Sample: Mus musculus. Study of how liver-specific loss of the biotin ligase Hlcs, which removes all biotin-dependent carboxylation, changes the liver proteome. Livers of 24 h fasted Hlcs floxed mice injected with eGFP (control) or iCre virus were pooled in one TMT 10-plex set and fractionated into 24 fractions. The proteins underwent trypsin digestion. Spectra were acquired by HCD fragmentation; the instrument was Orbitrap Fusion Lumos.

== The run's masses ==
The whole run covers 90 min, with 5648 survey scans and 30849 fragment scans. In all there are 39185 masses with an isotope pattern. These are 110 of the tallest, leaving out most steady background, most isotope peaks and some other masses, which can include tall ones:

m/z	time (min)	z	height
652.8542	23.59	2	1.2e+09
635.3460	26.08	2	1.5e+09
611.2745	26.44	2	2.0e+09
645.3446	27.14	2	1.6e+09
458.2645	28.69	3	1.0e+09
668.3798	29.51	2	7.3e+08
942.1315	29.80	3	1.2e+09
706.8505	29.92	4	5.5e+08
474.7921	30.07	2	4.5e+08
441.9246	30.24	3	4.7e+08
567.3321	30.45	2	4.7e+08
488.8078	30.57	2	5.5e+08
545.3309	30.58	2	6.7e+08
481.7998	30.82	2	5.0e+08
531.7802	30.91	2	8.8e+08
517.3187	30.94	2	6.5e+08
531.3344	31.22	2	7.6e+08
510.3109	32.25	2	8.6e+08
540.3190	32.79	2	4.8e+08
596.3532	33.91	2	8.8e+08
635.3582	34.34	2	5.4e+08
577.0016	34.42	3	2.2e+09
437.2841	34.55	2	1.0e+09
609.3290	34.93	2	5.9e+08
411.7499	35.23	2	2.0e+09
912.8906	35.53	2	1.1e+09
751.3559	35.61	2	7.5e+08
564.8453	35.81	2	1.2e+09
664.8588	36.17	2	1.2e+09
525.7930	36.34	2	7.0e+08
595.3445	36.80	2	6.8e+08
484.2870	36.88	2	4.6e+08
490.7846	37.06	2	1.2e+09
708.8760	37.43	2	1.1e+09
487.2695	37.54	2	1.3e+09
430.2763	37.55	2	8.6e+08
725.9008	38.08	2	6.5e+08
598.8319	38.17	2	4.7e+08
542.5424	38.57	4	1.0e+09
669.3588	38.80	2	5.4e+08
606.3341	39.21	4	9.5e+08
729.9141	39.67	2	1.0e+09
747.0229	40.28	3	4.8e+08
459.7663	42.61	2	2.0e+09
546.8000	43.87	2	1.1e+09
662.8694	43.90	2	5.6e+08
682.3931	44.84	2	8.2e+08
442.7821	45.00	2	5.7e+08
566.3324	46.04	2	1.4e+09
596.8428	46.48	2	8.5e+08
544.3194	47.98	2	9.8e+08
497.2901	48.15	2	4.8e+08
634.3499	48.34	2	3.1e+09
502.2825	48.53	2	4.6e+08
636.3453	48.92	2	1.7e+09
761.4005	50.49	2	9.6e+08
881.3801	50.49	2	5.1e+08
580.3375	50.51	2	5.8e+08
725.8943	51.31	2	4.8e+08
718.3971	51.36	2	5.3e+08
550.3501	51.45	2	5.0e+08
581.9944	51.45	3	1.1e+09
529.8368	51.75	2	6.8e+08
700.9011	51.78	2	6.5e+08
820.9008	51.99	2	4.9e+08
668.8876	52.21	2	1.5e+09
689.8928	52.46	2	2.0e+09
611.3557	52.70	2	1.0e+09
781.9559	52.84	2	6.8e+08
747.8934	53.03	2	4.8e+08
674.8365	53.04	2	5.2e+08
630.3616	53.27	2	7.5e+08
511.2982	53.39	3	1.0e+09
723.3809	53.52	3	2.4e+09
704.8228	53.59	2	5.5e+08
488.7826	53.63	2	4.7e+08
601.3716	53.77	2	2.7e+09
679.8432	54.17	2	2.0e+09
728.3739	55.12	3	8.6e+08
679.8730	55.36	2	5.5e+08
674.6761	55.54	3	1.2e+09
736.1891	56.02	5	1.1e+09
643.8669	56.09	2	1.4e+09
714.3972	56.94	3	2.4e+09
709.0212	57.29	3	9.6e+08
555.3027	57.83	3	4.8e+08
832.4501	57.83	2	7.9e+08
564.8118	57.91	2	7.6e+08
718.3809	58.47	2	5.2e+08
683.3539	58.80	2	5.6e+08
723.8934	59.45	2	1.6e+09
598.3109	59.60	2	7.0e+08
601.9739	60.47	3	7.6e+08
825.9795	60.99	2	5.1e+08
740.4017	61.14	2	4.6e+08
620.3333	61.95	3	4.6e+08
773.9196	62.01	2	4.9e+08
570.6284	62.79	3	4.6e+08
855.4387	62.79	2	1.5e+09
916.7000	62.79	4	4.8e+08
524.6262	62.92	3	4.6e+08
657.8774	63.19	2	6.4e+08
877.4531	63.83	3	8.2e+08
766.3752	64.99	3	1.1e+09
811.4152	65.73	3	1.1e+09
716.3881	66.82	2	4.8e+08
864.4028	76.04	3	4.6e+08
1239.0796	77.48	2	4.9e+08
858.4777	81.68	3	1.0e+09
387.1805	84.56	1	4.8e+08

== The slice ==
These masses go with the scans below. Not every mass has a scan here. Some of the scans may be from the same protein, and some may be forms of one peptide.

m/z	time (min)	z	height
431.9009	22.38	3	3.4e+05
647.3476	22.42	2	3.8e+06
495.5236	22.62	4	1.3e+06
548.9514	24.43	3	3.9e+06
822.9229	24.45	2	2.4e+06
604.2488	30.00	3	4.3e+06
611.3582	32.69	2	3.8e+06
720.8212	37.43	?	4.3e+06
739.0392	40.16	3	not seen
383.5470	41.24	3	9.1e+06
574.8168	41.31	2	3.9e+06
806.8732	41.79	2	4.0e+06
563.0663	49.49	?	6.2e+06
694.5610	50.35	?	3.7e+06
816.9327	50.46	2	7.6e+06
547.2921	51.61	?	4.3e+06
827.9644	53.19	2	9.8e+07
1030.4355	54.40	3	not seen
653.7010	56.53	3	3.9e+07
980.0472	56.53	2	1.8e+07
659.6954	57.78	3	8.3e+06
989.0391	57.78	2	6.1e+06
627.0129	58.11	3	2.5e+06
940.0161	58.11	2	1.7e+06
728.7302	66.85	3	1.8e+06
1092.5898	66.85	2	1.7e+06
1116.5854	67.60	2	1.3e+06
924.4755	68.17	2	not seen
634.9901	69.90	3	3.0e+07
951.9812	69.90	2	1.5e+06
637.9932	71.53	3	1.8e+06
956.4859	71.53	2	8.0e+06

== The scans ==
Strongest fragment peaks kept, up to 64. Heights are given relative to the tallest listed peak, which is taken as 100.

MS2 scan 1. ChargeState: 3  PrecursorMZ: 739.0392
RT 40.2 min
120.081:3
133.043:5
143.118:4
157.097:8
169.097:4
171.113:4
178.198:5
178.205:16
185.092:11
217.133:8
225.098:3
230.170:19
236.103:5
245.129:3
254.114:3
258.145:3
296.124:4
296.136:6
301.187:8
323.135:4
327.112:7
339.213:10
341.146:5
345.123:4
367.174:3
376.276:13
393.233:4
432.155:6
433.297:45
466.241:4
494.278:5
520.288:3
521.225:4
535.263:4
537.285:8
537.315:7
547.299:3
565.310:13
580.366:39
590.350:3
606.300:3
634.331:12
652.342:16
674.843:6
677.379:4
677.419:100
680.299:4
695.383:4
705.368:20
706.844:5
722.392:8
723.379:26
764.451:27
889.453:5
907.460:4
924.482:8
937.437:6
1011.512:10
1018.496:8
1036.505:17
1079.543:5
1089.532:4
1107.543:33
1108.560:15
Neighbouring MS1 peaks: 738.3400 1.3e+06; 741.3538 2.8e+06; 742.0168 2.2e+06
Fragment assignments:
376.276 y1 +K[TMT6plex]
433.297 y2 +G
580.366 y3 +F
677.419 y4 +P
339.213 y4^2
764.451 y5 +S
924.482 y6 +C[Carbamidomethyl]
1011.512 y7 +S
1108.560 y8 +P
171.113 b2 +VA
258.145 b3 +S
565.310 b6 +VAH
652.342 b7 +S
723.379 b8 +A
907.460 b10 +PS
1036.505 b11 +E
1107.543 b12 +A
547.299 b6-18
634.331 b7-18
705.368 b8-18
889.453 b10-18
1018.496 b11-18
1089.532 b12-18
143.118 a2
537.315 a6
695.383 a8
1079.543 a12
157.097 internal PS-28
169.097 internal AP
185.092 internal PS
217.133 internal PF-28
225.098 internal HS
245.129 internal PF
296.136 internal AHS
327.112 internal PSC[Carbamidomethyl]-18
345.123 internal PSC[Carbamidomethyl]
367.174 internal AHSA
432.155 internal PSC[Carbamidomethyl]S
120.081 immonium F
133.043 immonium C(cam)
230.170 intact tag
Top hit: VASVAHSAPSEAPSC[Carbamidomethyl]SPFGK[TMT6plex]
Reliability: 99%

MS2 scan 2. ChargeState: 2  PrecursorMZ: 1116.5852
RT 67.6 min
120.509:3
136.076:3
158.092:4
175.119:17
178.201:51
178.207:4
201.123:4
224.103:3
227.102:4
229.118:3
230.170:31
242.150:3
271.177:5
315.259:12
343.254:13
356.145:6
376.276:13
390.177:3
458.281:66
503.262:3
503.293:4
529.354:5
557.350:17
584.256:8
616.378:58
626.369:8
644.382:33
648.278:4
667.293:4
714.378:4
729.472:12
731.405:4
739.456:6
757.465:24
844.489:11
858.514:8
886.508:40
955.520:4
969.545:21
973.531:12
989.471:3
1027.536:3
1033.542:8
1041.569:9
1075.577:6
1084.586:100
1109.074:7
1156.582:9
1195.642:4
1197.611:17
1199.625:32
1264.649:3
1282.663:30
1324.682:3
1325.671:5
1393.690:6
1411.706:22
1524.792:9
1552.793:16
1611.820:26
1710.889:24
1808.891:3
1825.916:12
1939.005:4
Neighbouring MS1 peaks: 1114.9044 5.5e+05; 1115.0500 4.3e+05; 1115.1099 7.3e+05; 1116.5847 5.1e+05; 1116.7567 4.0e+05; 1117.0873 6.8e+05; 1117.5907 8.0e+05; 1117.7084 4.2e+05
Fragment assignments:
175.119 y1 +R
503.293 y4 +SQL
616.378 y5 +I
731.405 y6 +D
844.489 y7 +L
973.531 y8 +E
1199.625 y10 +PE
343.254 b1 +[TMT6plex]-L
458.281 b2 +D
557.350 b3 +V
644.382 b4 +S
757.465 b5 +I
886.508 b6 +E
1033.542 b7 +M[Oxidation]
158.092 y1-17
271.177 y2-17
714.378 y6-17
955.520 y8-18
1282.663 y11-64
1411.706 y12-64
1524.792 y13-64
1611.820 y14-64
1710.889 y15-64
1825.916 y16-64
626.369 b4-18
739.456 b5-18
969.545 b7-64
1195.642 b9-64
1324.682 b10-64
1552.793 b12-64
315.259 a1
529.354 a3
729.472 a5
858.514 a6
1084.586 precursor-64^2
201.123 internal SI
227.102 internal PE
229.118 internal LD
242.150 internal QL
356.145 internal PEE
584.256 internal PEELD
230.170 intact tag
Top hit: [TMT6plex]-LDVSIEM[Oxidation]PEELDISQLR
Reliability: 99%

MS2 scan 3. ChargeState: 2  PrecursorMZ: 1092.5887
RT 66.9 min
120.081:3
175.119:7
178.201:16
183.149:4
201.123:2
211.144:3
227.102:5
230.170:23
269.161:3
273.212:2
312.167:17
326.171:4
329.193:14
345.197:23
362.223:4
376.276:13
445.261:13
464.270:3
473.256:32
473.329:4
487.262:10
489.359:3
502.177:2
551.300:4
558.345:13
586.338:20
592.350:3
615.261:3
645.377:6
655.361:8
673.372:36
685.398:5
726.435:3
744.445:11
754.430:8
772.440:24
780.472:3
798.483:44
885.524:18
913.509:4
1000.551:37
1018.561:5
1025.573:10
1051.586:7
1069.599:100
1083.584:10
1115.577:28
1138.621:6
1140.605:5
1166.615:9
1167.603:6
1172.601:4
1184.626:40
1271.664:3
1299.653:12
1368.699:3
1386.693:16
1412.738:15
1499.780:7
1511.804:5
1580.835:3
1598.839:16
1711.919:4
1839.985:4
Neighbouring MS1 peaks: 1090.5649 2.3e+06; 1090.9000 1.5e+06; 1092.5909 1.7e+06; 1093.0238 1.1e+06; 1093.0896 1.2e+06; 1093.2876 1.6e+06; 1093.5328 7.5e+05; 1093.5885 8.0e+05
Fragment assignments:
175.119 y1 +R
329.193 y3 +PG
487.262 y5 +GT
685.398 y7 +VV
798.483 y8 +I
913.509 y9 +D
1069.599 y11 +GV
1184.626 y12 +N[Deamidated]
1299.653 y13 +D
1412.738 y14 +L
1511.804 y15 +V
1711.919 y17 +LS
1839.985 y18 +Q
345.197 b1 +[TMT6plex]-D
473.256 b2 +Q
586.338 b3 +L
673.372 b4 +S
772.440 b5 +V
885.524 b6 +L
1000.551 b7 +D
1115.577 b8 +N[Deamidated]
1172.601 b9 +G
1271.664 b10 +V
1386.693 b11 +D
1499.780 b12 +I
1598.839 b13 +V
312.167 y3-17
780.472 y8-18
1051.586 y11-18
1166.615 y12-18
1167.603 y12-17
655.361 b4-18
754.430 b5-18
1580.835 b13-18
445.261 a2
558.345 a3
645.377 a4
744.445 a5
1083.584 precursor-18^2
201.123 internal LS
230.170 intact tag
Top hit: [TMT6plex]-DQLSVLDN[Deamidated]GVDIVVGTPGR
Reliability: 99%

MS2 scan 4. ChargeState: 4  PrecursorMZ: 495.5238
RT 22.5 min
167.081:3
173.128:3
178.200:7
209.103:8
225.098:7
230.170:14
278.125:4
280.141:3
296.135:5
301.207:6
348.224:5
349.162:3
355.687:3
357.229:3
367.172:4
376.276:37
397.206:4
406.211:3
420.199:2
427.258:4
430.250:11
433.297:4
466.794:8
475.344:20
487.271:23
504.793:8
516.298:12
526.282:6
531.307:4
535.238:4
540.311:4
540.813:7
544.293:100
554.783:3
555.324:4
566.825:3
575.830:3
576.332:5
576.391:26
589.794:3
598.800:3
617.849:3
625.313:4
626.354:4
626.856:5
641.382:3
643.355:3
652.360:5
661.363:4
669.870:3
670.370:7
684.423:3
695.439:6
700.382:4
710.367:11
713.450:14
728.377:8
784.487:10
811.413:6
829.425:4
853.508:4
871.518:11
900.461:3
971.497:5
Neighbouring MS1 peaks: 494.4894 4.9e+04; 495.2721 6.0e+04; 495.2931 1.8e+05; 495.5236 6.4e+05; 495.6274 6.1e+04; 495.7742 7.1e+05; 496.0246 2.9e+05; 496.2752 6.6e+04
Fragment assignments:
376.276 y1 +K[TMT6plex]
475.344 y2 +V
576.391 y3 +T
713.450 y4 +H
357.229 y4^2
784.487 y5 +A
871.518 y6 +S
504.793 y7^2 +H
540.311 y8^2 +A
575.830 y9^2 +A
626.354 y10^2 +T
669.870 y11^2 +S
301.207 b1 +[TMT6plex]-A
430.250 b2 +E
487.271 b3 +G
544.293 b4 +G
728.377 b6 +PS
829.425 b7 +T
900.461 b8 +A
971.497 b9 +A
554.783 b10^2 +H
695.439 y4-18
348.224 y4-18^2
853.508 y6-18
427.258 y6-18^2
531.307 y8-18^2
566.825 y9-18^2
526.282 b4-18
710.367 b6-18
811.413 b7-18
516.298 a4
700.382 a6
209.103 internal AH
225.098 internal HS
278.125 internal AHS-18
280.141 internal AAH
296.135 internal AHS
367.172 internal AAHS
230.170 intact tag
626.856 y10^2+i
Top hit: [TMT6plex]-AEGGPSTAAHSAHTVK[TMT6plex]
Reliability: 99%

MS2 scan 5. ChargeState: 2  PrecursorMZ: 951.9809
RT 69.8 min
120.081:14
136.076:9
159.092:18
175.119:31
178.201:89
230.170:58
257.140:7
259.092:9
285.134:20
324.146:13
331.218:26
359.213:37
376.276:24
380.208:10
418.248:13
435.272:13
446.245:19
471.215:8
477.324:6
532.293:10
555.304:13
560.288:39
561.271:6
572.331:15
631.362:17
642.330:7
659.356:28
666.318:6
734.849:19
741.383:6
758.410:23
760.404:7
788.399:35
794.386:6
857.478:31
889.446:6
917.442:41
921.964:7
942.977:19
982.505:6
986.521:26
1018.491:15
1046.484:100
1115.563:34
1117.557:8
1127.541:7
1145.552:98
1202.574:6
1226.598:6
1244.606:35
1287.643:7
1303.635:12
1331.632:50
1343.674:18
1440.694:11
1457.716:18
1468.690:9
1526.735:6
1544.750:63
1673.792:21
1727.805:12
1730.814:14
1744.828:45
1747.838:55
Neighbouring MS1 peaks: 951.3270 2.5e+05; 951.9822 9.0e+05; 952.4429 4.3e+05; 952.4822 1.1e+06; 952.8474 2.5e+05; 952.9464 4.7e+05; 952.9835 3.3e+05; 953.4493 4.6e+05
Fragment assignments:
175.119 y1 +R
435.272 y3 +FL
572.331 y4 +H
758.410 y5 +W
857.478 y6 +V
986.521 y7 +E
1115.563 y8 +E
1244.606 y9 +E
1343.674 y10 +V
1457.716 y11 +N
1544.750 y12 +S
359.213 b1 +[TMT6plex]-E
446.245 b2 +S
560.288 b3 +N
659.356 b4 +V
788.399 b5 +E
917.442 b6 +E
1046.484 b7 +E
1145.552 b8 +V
1331.632 b9 +W
1468.690 b10 +H
734.849 b10^2
555.304 y4-17
741.383 y5-17
1226.598 y9-18
1440.694 y11-17
1526.735 y12-18
642.330 b4-17
1127.541 b8-18
331.218 a1
418.248 a2
532.293 a3
631.362 a4
760.404 a5
889.446 a6
1018.491 a7
1117.557 a8
1303.635 a9
942.977 precursor-18^2
257.140 internal HF-28
259.092 internal EE
285.134 internal HF
324.146 internal WH
471.215 internal WHF
120.081 immonium F
159.092 immonium W
230.170 intact tag
Top hit: [TMT6plex]-ESNVEEEVWHFLR
Reliability: 99%

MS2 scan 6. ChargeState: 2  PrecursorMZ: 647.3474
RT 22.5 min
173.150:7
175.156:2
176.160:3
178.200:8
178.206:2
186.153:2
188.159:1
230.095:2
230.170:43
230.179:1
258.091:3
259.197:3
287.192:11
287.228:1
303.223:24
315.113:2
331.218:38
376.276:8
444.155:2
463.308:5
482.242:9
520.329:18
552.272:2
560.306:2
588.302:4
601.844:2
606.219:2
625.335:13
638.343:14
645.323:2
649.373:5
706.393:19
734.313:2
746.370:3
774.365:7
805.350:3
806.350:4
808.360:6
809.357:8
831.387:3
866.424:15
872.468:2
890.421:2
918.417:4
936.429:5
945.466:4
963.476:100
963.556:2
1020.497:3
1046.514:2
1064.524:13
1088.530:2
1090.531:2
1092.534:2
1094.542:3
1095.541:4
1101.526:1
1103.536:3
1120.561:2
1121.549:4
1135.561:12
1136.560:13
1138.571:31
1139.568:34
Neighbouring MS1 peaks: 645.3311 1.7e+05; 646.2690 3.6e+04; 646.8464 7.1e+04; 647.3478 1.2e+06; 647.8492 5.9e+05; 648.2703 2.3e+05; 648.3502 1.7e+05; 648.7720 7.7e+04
Fragment assignments:
376.276 y1 +K[TMT6plex]
463.308 y2 +S
520.329 y3 +G
649.373 y4 +E
706.393 y5 +G
866.424 y6 +C[Carbamidomethyl]
963.476 y7 +P
482.242 y7^2
331.218 b1 +[TMT6plex]-T
588.302 b3 +PC[Carbamidomethyl]
645.323 b4 +G
774.365 b5 +E
831.387 b6 +G
918.417 b7 +S
945.466 y7-18
303.223 a1
560.306 a3
746.370 a5
890.421 a7
638.343 precursor-18^2
230.095 internal PC[Carbamidomethyl]-28
258.091 internal PC[Carbamidomethyl]
315.113 internal PC[Carbamidomethyl]G
444.155 internal PC[Carbamidomethyl]GE
230.170 intact tag
Top hit: [TMT6plex]-TPC[Carbamidomethyl]GEGSK[TMT6plex]
Reliability: 99%

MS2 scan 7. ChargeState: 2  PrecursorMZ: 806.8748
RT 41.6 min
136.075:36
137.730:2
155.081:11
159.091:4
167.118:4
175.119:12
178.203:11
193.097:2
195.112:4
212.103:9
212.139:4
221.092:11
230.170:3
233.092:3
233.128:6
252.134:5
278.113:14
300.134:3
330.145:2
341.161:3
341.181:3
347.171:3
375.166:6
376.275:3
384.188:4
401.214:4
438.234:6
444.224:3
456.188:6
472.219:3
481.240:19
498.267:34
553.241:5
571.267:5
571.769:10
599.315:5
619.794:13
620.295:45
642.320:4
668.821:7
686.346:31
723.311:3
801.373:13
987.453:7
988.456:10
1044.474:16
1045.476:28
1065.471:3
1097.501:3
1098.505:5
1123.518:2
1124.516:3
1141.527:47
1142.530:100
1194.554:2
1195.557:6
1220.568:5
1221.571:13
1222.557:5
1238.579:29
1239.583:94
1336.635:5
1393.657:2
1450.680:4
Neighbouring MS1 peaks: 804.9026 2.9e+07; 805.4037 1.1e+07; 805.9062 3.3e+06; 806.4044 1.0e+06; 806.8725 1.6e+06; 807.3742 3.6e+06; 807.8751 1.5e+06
Fragment assignments: no ion series assigned
Top hit: none found

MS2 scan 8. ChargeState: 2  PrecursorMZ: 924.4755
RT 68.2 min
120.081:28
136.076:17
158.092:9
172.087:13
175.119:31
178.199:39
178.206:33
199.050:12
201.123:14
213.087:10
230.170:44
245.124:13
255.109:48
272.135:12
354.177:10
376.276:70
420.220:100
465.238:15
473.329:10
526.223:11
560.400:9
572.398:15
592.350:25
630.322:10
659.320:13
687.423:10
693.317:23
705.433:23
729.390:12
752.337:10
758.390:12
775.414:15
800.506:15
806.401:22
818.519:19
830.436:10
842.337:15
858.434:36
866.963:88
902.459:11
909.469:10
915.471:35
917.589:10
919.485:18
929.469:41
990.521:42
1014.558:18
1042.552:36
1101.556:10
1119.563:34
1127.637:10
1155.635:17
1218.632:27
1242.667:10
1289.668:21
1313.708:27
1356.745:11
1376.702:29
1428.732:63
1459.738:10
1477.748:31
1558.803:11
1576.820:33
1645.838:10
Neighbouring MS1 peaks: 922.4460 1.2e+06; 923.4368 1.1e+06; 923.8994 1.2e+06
Fragment assignments:
175.119 y1 +R
420.220 y4 +SAS
693.317 y7 +SAD
806.401 y8 +L
919.485 y9 +L
990.521 y10 +A
1119.563 y11 +E
1218.632 y12 +V
1289.668 y13 +A
1376.702 y14 +S
1477.748 y15 +T
1576.820 y16 +V
866.963 y17^2 +R
272.135 b2 +DR
630.322 b6
729.390 b7 +V
858.434 b8 +E
929.469 b9 +A
465.238 b9^2
1042.552 b10 +L
1155.635 b11 +L
1242.667 b12 +S
1313.708 b13 +A
1428.732 b14 +D
758.390 b15^2 +S
158.092 y1-17
245.124 y2-17
902.459 y9-17
1101.556 y11-18
1459.738 y15-18
1558.803 y16-18
255.109 b2-17
354.177 b3-17
830.436 a8
1014.558 a10
1127.637 a11
915.471 precursor-18^2
201.123 internal VT
Top hit: DRVTSAVEALLSADSASR
Reliability: 99%

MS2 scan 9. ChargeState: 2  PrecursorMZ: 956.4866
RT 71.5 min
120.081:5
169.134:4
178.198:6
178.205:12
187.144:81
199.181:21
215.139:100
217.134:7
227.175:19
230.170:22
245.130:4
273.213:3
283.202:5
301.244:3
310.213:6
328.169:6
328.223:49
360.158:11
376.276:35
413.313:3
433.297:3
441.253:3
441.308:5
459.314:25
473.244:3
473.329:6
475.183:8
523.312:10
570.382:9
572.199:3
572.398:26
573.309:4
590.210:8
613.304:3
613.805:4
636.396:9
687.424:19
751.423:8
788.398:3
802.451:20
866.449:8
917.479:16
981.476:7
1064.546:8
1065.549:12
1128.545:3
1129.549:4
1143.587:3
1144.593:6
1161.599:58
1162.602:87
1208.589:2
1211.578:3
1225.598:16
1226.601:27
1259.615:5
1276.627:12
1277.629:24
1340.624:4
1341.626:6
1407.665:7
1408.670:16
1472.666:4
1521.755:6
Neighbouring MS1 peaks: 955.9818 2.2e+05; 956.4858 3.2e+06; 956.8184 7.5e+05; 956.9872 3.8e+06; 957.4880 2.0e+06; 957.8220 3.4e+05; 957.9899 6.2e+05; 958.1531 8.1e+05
Fragment assignments:
376.276 y1 +K[TMT6plex]
523.312 y2 +M[Oxidation]
636.396 y3 +L
751.423 y4 +D
866.449 y5 +D
981.476 y6 +D
1128.545 y7 +F
1225.598 y8 +P
613.304 y8^2
1340.624 y9 +D
215.139 b2 +TI
328.223 b3 +I
441.308 b4 +L
459.314 y2-64
572.398 y3-64
687.424 y4-64
802.451 y5-64
917.479 y6-64
1064.546 y7-64
1161.599 y8-64
1276.627 y9-64
1407.665 y10-64
310.213 b3-18
187.144 a2
413.313 a4
360.158 internal LMD
473.244 internal ILMD
475.183 internal DPFD
590.210 internal PFDDD
120.081 immonium F
230.170 intact tag
613.805 y8^2+i
1129.549 y7+i
1341.626 y9+i
Top hit: TIILMDPFDDDLM[Oxidation]K[TMT6plex]
Reliability: 99%

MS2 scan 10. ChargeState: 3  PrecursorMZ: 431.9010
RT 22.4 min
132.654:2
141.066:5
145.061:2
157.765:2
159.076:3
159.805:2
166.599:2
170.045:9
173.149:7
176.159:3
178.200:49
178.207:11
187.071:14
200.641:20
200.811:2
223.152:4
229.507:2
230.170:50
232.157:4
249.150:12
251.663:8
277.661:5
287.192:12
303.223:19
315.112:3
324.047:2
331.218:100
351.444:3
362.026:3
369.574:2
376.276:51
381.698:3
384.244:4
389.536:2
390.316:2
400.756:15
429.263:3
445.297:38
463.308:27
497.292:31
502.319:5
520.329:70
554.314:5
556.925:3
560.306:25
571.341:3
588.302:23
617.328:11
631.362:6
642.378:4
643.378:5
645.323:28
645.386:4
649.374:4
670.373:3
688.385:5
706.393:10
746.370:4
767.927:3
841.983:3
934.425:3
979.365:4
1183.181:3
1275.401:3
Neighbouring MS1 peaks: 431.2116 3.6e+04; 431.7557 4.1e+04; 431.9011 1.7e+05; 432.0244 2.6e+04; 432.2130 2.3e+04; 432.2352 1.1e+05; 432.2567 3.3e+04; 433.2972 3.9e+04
Same neutral mass as scan 6, in a different charge state and at about the same time. Recurring here: scan 6's b1, b3, b4, y1, y2, y3, y4 and y5.
Fragment assignments:
376.276 y1 +K[TMT6plex]
463.308 y2 +S
232.157 y2^2
520.329 y3 +G
649.374 y4 +E
706.393 y5 +G
331.218 b1 +[TMT6plex]-T
588.302 b3 +PC[Carbamidomethyl]
645.323 b4 +G
445.297 y2-18
223.152 y2-18^2
502.319 y3-18
251.663 y3-18^2
631.362 y4-18
688.385 y5-18
303.223 a1
560.306 a3
617.328 a4
145.061 internal GS
159.076 internal GE-28
187.071 internal GE
315.112 internal PC[Carbamidomethyl]G
230.170 intact tag
Top hit: [TMT6plex]-TPC[Carbamidomethyl]GEGSK[TMT6plex]
Reliability: 99%

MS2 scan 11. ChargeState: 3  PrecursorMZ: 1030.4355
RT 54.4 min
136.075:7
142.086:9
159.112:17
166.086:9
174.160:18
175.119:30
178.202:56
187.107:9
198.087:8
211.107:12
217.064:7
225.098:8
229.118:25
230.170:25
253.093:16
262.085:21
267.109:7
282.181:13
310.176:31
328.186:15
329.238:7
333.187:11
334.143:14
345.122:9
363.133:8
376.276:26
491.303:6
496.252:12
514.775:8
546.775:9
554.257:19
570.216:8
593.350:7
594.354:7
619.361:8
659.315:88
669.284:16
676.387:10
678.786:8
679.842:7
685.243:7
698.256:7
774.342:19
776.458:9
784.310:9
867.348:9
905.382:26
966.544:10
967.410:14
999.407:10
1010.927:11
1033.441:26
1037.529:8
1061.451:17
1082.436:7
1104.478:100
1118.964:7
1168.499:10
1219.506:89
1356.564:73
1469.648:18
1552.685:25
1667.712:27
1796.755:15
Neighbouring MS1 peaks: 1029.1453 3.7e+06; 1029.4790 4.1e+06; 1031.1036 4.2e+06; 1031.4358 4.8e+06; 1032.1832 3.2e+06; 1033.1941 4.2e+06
Fragment assignments:
175.119 y1 +R
333.187 y3 +GT
496.252 y4 +Y
659.315 y5 +Y
774.342 y6 +D
905.382 y7 +M
1033.441 y8 +Q
1104.478 y9 +A
1219.506 y10 +D
1356.564 y11 +H
678.786 y11^2
1469.648 y12 +I
999.407 y16^2
142.086 b1 +[Acetyl]-V
229.118 b2 +S
328.186 b3 +V
1552.685 y13-64
1667.712 y14-64
1796.755 y15-64
967.410 y16-64^2
211.107 b2-18
310.176 b3-18
159.112 internal SV-28
187.107 internal SV
225.098 internal SH
253.093 internal HD
262.085 internal M[Oxidation]N
267.109 internal HE
334.143 internal SVM[Oxidation]
345.122 internal M[Oxidation]NT-18
363.133 internal M[Oxidation]NT
136.075 immonium Y
Top hit: [Acetyl]-VSVM[Oxidation]NTVDTSHEDM[Oxidation]IHDAQMDYYGTR
Reliability: 99%

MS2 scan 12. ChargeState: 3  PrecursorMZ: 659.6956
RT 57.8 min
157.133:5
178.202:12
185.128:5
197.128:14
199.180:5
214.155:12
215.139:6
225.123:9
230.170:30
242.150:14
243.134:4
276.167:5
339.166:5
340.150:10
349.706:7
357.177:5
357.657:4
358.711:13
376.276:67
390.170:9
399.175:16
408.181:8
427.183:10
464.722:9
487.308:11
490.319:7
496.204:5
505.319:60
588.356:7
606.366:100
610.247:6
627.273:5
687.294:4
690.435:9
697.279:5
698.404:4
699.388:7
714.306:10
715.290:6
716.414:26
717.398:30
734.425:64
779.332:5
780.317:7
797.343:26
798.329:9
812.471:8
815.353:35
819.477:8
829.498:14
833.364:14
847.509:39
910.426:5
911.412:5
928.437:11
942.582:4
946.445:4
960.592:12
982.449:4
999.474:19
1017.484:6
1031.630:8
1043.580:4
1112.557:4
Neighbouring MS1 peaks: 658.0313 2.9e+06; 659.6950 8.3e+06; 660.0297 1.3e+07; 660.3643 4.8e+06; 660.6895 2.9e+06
Fragment assignments:
376.276 y1 +K[TMT6plex]
505.319 y2 +E
606.366 y3 +T
734.425 y4 +Q
847.509 y5 +L
960.592 y6 +I
1031.630 y7 +A
242.150 b2 +QL
357.177 b3 +D
833.364 b8
946.445 b9 +I
1017.484 b10 +A
487.308 y2-18
588.356 y3-18
716.414 y4-18
717.398 y4-17
358.711 y4-18^2
829.498 y5-18
942.582 y6-18
225.123 b2-17
339.166 b3-18
340.150 b3-17
427.183 b4-17
627.273 b6-18
714.306 b7-18
715.290 b7-17
815.353 b8-18
928.437 b9-18
999.474 b10-18
1112.557 b11-18
214.155 a2
157.133 internal IA-28
185.128 internal IA
197.128 internal TI-18
215.139 internal TI
230.170 intact tag
Top hit: QLDSSNSTIAILQTEK[TMT6plex]
Reliability: 99%

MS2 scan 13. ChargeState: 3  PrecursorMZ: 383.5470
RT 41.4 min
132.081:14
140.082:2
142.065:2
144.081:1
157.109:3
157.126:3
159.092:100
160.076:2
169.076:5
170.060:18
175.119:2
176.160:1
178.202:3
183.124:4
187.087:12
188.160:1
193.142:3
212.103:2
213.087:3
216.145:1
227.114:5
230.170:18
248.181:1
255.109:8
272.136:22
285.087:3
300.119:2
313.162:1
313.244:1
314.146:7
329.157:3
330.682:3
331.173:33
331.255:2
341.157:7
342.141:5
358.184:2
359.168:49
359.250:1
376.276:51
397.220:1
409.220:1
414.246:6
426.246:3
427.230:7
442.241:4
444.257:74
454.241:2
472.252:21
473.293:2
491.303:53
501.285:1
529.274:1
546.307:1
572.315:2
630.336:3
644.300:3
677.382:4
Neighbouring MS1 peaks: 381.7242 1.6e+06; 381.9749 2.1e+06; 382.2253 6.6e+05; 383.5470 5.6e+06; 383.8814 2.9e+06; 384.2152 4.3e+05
Fragment assignments:
376.276 y1 +K[TMT6plex]
491.303 y2 +D
677.382 y3 +W
272.136 b2 +RD
359.168 b3 +S
472.252 b4 +L
359.250 y1-17
473.293 y2-18
330.682 y3-17^2
255.109 b2-17
341.157 b3-18
342.141 b3-17
454.241 b4-18
331.173 a3
444.257 a4
159.092 immonium W
230.170 intact tag
Top hit: RDSLWDK[TMT6plex]
Reliability: 98%

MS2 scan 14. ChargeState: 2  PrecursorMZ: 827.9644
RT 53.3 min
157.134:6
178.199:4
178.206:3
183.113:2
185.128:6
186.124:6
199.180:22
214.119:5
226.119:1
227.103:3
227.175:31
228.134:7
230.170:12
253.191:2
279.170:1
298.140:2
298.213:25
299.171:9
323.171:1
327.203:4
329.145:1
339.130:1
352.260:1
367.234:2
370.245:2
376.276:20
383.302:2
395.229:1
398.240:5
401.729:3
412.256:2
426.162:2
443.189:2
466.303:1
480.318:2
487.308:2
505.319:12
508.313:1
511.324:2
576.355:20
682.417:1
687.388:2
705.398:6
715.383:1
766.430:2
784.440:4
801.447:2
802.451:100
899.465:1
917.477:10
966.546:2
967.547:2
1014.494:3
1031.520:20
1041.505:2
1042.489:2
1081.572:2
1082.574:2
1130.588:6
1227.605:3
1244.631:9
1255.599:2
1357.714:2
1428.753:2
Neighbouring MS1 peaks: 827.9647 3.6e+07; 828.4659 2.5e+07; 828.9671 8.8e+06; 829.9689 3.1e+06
Fragment assignments:
376.276 y1 +K[TMT6plex]
505.319 y2 +E
576.355 y3 +A
705.398 y4 +E
802.451 y5 +P
917.477 y6 +D
1031.520 y7 +N
1130.588 y8 +V
1244.631 y9 +N
1357.714 y10 +I
1428.753 y11 +A
227.175 b2 +II
298.213 b3 +A
487.308 y2-18
687.388 y4-18
784.440 y5-18
899.465 y6-18
1014.494 y7-17
1227.605 y9-17
508.313 b5-17
199.180 a2
157.134 internal IA-28
185.128 internal IA
186.124 internal NV-28
214.119 internal NV
227.103 internal PE
228.134 internal IN
298.140 internal PEA
299.171 internal AIN
327.203 internal INV
329.145 internal VND
398.240 internal AINV
412.256 internal IAIN
443.189 internal NVND
230.170 intact tag
Top hit: IIAINVNDPEAEK[TMT6plex]
Reliability: 99%

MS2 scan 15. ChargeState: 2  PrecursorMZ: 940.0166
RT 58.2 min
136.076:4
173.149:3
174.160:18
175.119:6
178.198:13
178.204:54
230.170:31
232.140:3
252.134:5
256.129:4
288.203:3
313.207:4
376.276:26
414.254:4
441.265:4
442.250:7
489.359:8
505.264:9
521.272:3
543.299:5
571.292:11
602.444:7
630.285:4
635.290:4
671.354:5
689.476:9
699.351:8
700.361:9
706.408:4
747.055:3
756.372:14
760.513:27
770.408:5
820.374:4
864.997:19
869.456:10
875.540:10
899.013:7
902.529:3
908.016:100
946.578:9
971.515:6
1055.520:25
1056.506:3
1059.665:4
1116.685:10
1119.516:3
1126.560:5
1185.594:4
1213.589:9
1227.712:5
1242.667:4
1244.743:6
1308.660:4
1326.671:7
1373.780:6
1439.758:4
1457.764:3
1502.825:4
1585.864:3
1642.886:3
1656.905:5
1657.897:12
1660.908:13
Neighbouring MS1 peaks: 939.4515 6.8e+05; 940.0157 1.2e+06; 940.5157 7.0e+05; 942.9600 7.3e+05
Fragment assignments:
376.276 y1 +K[TMT6plex]
489.359 y2 +L
602.444 y3 +L
689.476 y4 +S
760.513 y5 +A
875.540 y6 +D
946.578 y7 +A
1059.665 y8 +L
1116.685 y9 +G
1244.743 y10 +Q
1373.780 y11 +E
1502.825 y12 +E
635.290 b3 +[TMT6plex]-M[Oxidation]EE
820.374 b5 +QG
1119.516 b8 +LAD
1227.712 y10-17
442.250 b2-64
571.292 b3-64
699.351 b4-64
756.372 b5-64
869.456 b6-64
1055.520 b8-64
1126.560 b9-64
1213.589 b10-64
1326.671 b11-64
1439.758 b12-64
908.016 precursor-64^2
230.170 intact tag
Top hit: [TMT6plex]-M[Oxidation]EEQGLADASLLK[TMT6plex]
Reliability: 99%

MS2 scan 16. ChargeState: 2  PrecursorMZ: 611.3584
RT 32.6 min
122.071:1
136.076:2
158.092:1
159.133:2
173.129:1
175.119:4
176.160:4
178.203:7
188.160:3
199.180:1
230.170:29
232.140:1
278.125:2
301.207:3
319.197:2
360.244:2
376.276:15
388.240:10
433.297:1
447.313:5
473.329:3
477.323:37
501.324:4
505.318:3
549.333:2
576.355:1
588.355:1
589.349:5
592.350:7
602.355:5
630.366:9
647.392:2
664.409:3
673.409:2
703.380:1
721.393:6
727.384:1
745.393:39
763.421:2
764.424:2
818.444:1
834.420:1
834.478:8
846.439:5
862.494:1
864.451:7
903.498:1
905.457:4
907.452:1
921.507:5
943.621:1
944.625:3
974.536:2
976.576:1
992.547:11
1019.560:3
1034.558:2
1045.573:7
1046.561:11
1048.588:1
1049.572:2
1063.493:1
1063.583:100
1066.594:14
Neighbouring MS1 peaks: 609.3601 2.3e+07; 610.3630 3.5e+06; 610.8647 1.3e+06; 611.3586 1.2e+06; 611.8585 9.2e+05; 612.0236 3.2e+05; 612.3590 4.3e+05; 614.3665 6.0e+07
Fragment assignments:
376.276 y1 +K[TMT6plex]
477.323 y2 +T
721.393 y4 +DE
834.478 y5 +L
921.507 y6 +S
301.207 b1 +[TMT6plex]-A
388.240 b2 +S
501.324 b3 +L
745.393 b5 +DE
846.439 b6 +T
588.355 y3-18
703.380 y4-18
903.498 y6-18
727.384 b5-18
360.244 a2
473.329 a3
818.444 a6
602.355 precursor-18^2
230.170 intact tag
Top hit: [TMT6plex]-ASLDETK[TMT6plex]
Reliability: 50%
Other contenders: [TMT6plex]-ASDLETK[TMT6plex] (10%)
These differ by one swap of neighbours.

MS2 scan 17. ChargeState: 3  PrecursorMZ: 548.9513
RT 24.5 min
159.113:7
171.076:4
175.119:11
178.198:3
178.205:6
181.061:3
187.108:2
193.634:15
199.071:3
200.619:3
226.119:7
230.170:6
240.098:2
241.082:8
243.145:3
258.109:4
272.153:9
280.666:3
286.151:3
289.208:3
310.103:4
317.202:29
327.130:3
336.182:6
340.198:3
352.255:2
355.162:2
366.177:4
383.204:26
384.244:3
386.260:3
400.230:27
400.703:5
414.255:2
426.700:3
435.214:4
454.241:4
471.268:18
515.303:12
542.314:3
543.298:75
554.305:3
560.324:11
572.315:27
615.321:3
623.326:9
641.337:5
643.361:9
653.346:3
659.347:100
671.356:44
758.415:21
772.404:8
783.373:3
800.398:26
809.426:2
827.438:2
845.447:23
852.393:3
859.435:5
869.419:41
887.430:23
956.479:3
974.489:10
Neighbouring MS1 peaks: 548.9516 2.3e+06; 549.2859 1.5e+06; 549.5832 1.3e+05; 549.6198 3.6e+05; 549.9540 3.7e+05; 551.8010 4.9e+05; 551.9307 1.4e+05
Fragment assignments:
175.119 y1 +R
400.230 y3 +PQ
200.619 y3^2
471.268 y4 +A
572.315 y5 +T
659.347 y6 +S
758.415 y7 +V
845.447 y8 +S
974.489 y9 +E
317.202 b1 +[TMT6plex]-S
414.255 b2 +P
543.298 b3 +E
671.356 b4 +Q
800.398 b5 +E
887.430 b6 +S
286.151 y2-17
383.204 y3-17
454.241 y4-17
554.305 y5-18
641.337 y6-18
827.438 y8-18
956.479 y9-18
653.346 b4-18
783.373 b5-17
869.419 b6-18
289.208 a1
386.260 a2
515.303 a3
643.361 a4
772.404 a5
859.435 a6
159.113 internal SV-28
187.108 internal SV
226.119 internal PQ
240.098 internal EQ-18
258.109 internal EQ
355.162 internal PEQ
230.170 intact tag
Top hit: [TMT6plex]-SPEQESVSTAPQR
Reliability: 99%

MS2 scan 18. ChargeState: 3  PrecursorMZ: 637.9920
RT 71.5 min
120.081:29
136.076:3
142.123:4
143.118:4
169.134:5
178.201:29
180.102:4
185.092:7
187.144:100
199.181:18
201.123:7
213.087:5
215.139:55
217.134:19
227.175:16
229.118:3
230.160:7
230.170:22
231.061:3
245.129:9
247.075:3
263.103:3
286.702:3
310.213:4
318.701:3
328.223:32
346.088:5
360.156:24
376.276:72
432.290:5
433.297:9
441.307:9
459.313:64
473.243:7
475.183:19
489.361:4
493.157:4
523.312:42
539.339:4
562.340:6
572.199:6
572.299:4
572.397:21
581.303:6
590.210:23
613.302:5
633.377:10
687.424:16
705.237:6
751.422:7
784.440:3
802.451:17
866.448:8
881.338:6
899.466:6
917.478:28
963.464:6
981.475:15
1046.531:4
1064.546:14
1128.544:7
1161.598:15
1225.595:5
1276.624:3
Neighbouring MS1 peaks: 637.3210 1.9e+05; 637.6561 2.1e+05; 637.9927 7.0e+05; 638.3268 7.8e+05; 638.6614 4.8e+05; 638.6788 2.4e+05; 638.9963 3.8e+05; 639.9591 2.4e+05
Same neutral mass as scan 9, in a different charge state and at about the same time. Recurring here: that scan's y1, y2, y4, y5, y6, y7, y8 and y8^2.
Fragment assignments:
376.276 y1 +K[TMT6plex]
523.312 y2 +M[Oxidation]
318.701 y3^2 +L
751.422 y4 +D
866.448 y5 +D
981.475 y6 +D
1128.544 y7 +F
1225.595 y8 +P
613.302 y8^2
215.139 b2 +TI
328.223 b3 +I
441.307 b4 +L
1046.531 b9
459.313 y2-64
572.397 y3-64
286.702 y3-64^2
687.424 y4-64
802.451 y5-64
917.478 y6-64
963.464 y6-18
1064.546 y7-64
1161.598 y8-64
581.303 y8-64^2
1276.624 y9-64
310.213 b3-18
187.144 a2
185.092 internal DP-28
199.181 internal II-28
201.123 internal DL-28
213.087 internal DP
217.134 internal PF-28
227.175 internal II
229.118 internal DL
231.061 internal DD
245.129 internal PF
247.075 internal MD
263.103 internal FD
346.088 internal DDD
360.156 internal LMD
473.243 internal ILMD
475.183 internal DPFD
493.157 internal FDDD
590.210 internal PFDDD
120.081 immonium F
230.170 intact tag
Top hit: TIILMDPFDDDLM[Oxidation]K[TMT6plex]
Reliability: 99%

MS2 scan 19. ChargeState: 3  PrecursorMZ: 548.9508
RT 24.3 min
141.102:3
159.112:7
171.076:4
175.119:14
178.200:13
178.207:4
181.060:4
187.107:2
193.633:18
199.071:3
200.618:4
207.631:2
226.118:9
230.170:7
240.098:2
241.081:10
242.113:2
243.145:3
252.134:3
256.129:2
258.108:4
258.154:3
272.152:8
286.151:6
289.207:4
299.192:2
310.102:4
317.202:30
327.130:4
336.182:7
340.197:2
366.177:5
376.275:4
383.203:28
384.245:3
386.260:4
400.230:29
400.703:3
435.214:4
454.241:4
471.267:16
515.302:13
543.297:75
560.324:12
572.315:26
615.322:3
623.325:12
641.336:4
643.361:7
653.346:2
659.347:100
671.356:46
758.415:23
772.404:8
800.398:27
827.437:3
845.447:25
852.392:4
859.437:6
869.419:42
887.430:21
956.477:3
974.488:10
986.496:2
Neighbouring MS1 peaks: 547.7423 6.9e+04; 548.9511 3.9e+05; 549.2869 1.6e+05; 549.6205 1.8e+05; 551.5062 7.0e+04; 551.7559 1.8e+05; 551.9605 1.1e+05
The same precursor as scan 17 and at about the same time. Recurring here: scan 17's y3, y3^2, y4, y5, y6, y7, y8 and y9.
Fragment assignments:
175.119 y1 +R
400.230 y3 +PQ
200.618 y3^2
471.267 y4 +A
572.315 y5 +T
659.347 y6 +S
758.415 y7 +V
845.447 y8 +S
974.488 y9 +E
317.202 b1 +[TMT6plex]-S
543.297 b3 +PE
671.356 b4 +Q
800.398 b5 +E
887.430 b6 +S
986.496 b7 +V
286.151 y2-17
383.203 y3-17
454.241 y4-17
641.336 y6-18
827.437 y8-18
956.477 y9-18
653.346 b4-18
869.419 b6-18
289.207 a1
386.260 a2
515.302 a3
643.361 a4
772.404 a5
859.437 a6
159.112 internal SV-28
187.107 internal SV
226.118 internal PQ
240.098 internal EQ-18
258.108 internal EQ
230.170 intact tag
Top hit: [TMT6plex]-SPEQESVSTAPQR
Reliability: 99%

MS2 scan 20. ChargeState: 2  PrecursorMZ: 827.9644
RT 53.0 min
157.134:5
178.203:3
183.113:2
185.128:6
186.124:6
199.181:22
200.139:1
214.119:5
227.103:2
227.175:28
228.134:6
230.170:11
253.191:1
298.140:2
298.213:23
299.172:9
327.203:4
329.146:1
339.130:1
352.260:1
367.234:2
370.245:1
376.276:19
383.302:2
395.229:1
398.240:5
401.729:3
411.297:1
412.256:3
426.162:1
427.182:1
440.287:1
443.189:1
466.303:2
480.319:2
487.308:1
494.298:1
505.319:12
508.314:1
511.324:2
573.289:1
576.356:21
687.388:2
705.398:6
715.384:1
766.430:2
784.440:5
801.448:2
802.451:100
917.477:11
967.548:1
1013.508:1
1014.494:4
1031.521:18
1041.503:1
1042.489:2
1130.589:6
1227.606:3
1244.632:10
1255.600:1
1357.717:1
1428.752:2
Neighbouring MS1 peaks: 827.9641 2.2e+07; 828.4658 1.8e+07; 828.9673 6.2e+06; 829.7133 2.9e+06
Same precursor as scan 14 and at about the same time. The peaks in common include scan 14's y4, y5, y6, y7, y8, y9, y10 and y11.
Fragment assignments:
376.276 y1 +K[TMT6plex]
505.319 y2 +E
576.356 y3 +A
705.398 y4 +E
802.451 y5 +P
917.477 y6 +D
1031.521 y7 +N
1130.589 y8 +V
1244.632 y9 +N
1357.717 y10 +I
1428.752 y11 +A
227.175 b2 +II
298.213 b3 +A
411.297 b4 +I
487.308 y2-18
687.388 y4-18
784.440 y5-18
1013.508 y7-18
1014.494 y7-17
1227.606 y9-17
508.314 b5-17
199.181 a2
383.302 a4
157.134 internal IA-28
185.128 internal IA
186.124 internal NV-28
200.139 internal IN-28
214.119 internal NV
227.103 internal PE
228.134 internal IN
298.140 internal PEA
299.172 internal AIN
327.203 internal INV
329.146 internal VND
398.240 internal AINV
412.256 internal IAIN
427.182 internal PEAE
443.189 internal NVND
230.170 intact tag
Top hit: IIAINVNDPEAEK[TMT6plex]
Reliability: 99%

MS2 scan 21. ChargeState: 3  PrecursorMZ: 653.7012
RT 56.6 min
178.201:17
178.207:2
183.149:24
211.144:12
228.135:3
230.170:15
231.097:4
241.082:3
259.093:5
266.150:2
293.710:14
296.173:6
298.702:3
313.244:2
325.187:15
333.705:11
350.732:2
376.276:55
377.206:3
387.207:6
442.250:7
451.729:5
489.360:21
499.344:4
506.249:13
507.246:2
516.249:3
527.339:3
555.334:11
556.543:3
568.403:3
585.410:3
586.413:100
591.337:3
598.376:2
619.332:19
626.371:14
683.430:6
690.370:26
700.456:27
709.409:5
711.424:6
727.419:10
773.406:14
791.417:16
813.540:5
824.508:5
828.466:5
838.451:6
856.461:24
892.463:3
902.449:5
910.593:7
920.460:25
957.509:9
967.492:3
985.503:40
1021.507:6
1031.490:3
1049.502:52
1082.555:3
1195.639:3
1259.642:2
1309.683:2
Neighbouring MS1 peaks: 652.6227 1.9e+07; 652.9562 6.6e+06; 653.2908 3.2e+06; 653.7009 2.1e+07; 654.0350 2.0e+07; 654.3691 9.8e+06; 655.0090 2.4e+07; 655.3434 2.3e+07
Fragment assignments:
376.276 y1 +K[TMT6plex]
489.360 y2 +I
586.413 y3 +P
293.710 y3^2
700.456 y4 +N
350.732 y4^2
813.540 y5 +L
910.593 y6 +P
377.206 b1 +[TMT6plex]-M[Oxidation]
506.249 b2 +E
619.332 b3 +I
690.370 b4 +A
791.417 b5 +T
920.460 b6 +E
1049.502 b7 +E
1259.642 b9 +PL
568.403 y3-18
683.430 y4-17
442.250 b2-64
555.334 b3-64
626.371 b4-64
727.419 b5-64
773.406 b5-18
856.461 b6-64
902.449 b6-18
985.503 b7-64
1031.490 b7-18
1082.555 b8-64
1195.639 b9-64
1309.683 b10-64
591.337 a3
892.463 a6
1021.507 a7
183.149 internal PL-28
211.144 internal PL
228.135 internal LN
231.097 internal TE
241.082 internal EE-18
259.093 internal EE
325.187 internal PLN
230.170 intact tag
Top hit: [TMT6plex]-M[Oxidation]EIATEEPLNPIK[TMT6plex]
Reliability: 99%

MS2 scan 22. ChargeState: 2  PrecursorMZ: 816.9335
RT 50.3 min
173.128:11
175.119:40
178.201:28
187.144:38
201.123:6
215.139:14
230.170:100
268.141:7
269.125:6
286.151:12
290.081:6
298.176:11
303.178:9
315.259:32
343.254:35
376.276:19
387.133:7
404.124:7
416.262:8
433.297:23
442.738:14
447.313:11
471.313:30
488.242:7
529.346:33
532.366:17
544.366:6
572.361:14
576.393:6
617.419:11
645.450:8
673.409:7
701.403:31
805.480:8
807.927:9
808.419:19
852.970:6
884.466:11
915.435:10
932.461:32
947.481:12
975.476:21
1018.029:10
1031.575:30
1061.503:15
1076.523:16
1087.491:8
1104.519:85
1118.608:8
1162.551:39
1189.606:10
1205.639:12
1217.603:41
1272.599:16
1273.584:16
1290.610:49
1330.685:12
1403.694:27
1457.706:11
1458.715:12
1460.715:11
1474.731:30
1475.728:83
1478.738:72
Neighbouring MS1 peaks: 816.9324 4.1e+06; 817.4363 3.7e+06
Fragment assignments:
175.119 y1 +R
303.178 y2 +Q
416.262 y3 +L
529.346 y4 +L
932.461 y7 +NC[Carbamidomethyl]E
1061.503 y8 +E
1162.551 y9 +T
1290.610 y10 +Q
343.254 b1 +[TMT6plex]-L
471.313 b2 +Q
572.361 b3 +T
701.403 b4 +E
975.476 b6 +NC[Carbamidomethyl]
1104.519 b7 +E
1217.603 b8 +L
1330.685 b9 +L
286.151 y2-17
915.435 y7-17
1272.599 y10-18
1273.584 y10-17
1087.491 b7-17
315.259 a1
544.366 a3
673.409 a4
947.481 a6
1076.523 a7
1189.606 a8
807.927 precursor-18^2
808.419 precursor-17^2
290.081 internal C[Carbamidomethyl]E
404.124 internal ENC[Carbamidomethyl]
230.170 intact tag
Top hit: [TMT6plex]-LQTENC[Carbamidomethyl]ELLQR
Reliability: 99%

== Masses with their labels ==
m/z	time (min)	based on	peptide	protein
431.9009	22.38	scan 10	[TMT6plex]-TPC[Carbamidomethyl]GEGSK[TMT6plex]	Rps20
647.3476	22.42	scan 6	[TMT6plex]-TPC[Carbamidomethyl]GEGSK[TMT6plex]	Rps20
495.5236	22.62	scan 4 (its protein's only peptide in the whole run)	[TMT6plex]-AEGGPSTAAHSAHTVK[TMT6plex]	Vcpip1 (rests on one peptide)
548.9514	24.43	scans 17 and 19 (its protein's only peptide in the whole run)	[TMT6plex]-SPEQESVSTAPQR	Spart (rests on one peptide)
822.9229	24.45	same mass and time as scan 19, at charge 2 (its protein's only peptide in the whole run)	[TMT6plex]-SPEQESVSTAPQR	Spart (rests on one peptide)
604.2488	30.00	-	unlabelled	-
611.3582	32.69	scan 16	[TMT6plex]-ASLDETK[TMT6plex] (only a guess)	-
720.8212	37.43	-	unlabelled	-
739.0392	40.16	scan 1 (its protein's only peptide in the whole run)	VASVAHSAPSEAPSC[Carbamidomethyl]SPFGK[TMT6plex]	Mpp1 (rests on one peptide)
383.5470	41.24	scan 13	RDSLWDK[TMT6plex]	Acsl5
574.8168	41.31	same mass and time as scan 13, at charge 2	RDSLWDK[TMT6plex]	Acsl5
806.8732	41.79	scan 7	unlabelled	-
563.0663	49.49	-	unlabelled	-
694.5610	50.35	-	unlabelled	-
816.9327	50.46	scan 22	[TMT6plex]-LQTENC[Carbamidomethyl]ELLQR	Uso1
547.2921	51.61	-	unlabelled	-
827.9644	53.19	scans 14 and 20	IIAINVNDPEAEK[TMT6plex]	Ppa2
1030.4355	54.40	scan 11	[Acetyl]-VSVM[Oxidation]NTVDTSHEDM[Oxidation]IHDAQMDYYGTR	Sec13
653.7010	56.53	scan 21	[TMT6plex]-M[Oxidation]EIATEEPLNPIK[TMT6plex]	Ppa2
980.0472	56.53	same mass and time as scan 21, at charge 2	[TMT6plex]-M[Oxidation]EIATEEPLNPIK[TMT6plex]	Ppa2
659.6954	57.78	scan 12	QLDSSNSTIAILQTEK[TMT6plex]	Uso1
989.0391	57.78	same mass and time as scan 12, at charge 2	QLDSSNSTIAILQTEK[TMT6plex]	Uso1
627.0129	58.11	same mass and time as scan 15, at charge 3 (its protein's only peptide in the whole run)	[TMT6plex]-M[Oxidation]EEQGLADASLLK[TMT6plex]	Atxn10 (rests on one peptide)
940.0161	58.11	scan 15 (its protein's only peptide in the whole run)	[TMT6plex]-M[Oxidation]EEQGLADASLLK[TMT6plex]	Atxn10 (rests on one peptide)
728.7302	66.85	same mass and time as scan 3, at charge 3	[TMT6plex]-DQLSVLDN[Deamidated]GVDIVVGTPGR	Ddx1
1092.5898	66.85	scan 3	[TMT6plex]-DQLSVLDN[Deamidated]GVDIVVGTPGR	Ddx1
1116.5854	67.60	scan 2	[TMT6plex]-LDVSIEM[Oxidation]PEELDISQLR	Usp5
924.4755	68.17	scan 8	DRVTSAVEALLSADSASR	Usp5
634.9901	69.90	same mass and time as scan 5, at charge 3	[TMT6plex]-ESNVEEEVWHFLR	Ppa2
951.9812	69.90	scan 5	[TMT6plex]-ESNVEEEVWHFLR	Ppa2
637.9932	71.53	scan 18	TIILMDPFDDDLM[Oxidation]K[TMT6plex]	Acsl5
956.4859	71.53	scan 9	TIILMDPFDDDLM[Oxidation]K[TMT6plex]	Acsl5

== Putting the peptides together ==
- Scans 2 and 8: 2 peptides of Ubiquitin carboxyl-terminal hydrolase 5 (Usp5, P56399). These scans cover residues 145-162 and 587-603 of its 858 residues.
- Scans 5, 14, 20 and 21: 3 peptides of Inorganic pyrophosphatase 2, mitochondrial (Ppa2, Q91VM9). These scans cover residues 101-113, 199-211 and 317-329 of its 330 residues.
- Scans 9, 13 and 18: 2 peptides of Long-chain-fatty-acid--CoA ligase 5 (Acsl5, Q8JZR0). These scans cover residues 208-221 and 393-399 of its 683 residues.
- Scans 12 and 22: 2 peptides of General vesicular transport factor p115 (Uso1, Q9Z1Z0). These scans cover residues 811-821 and 877-892 of its 959 residues.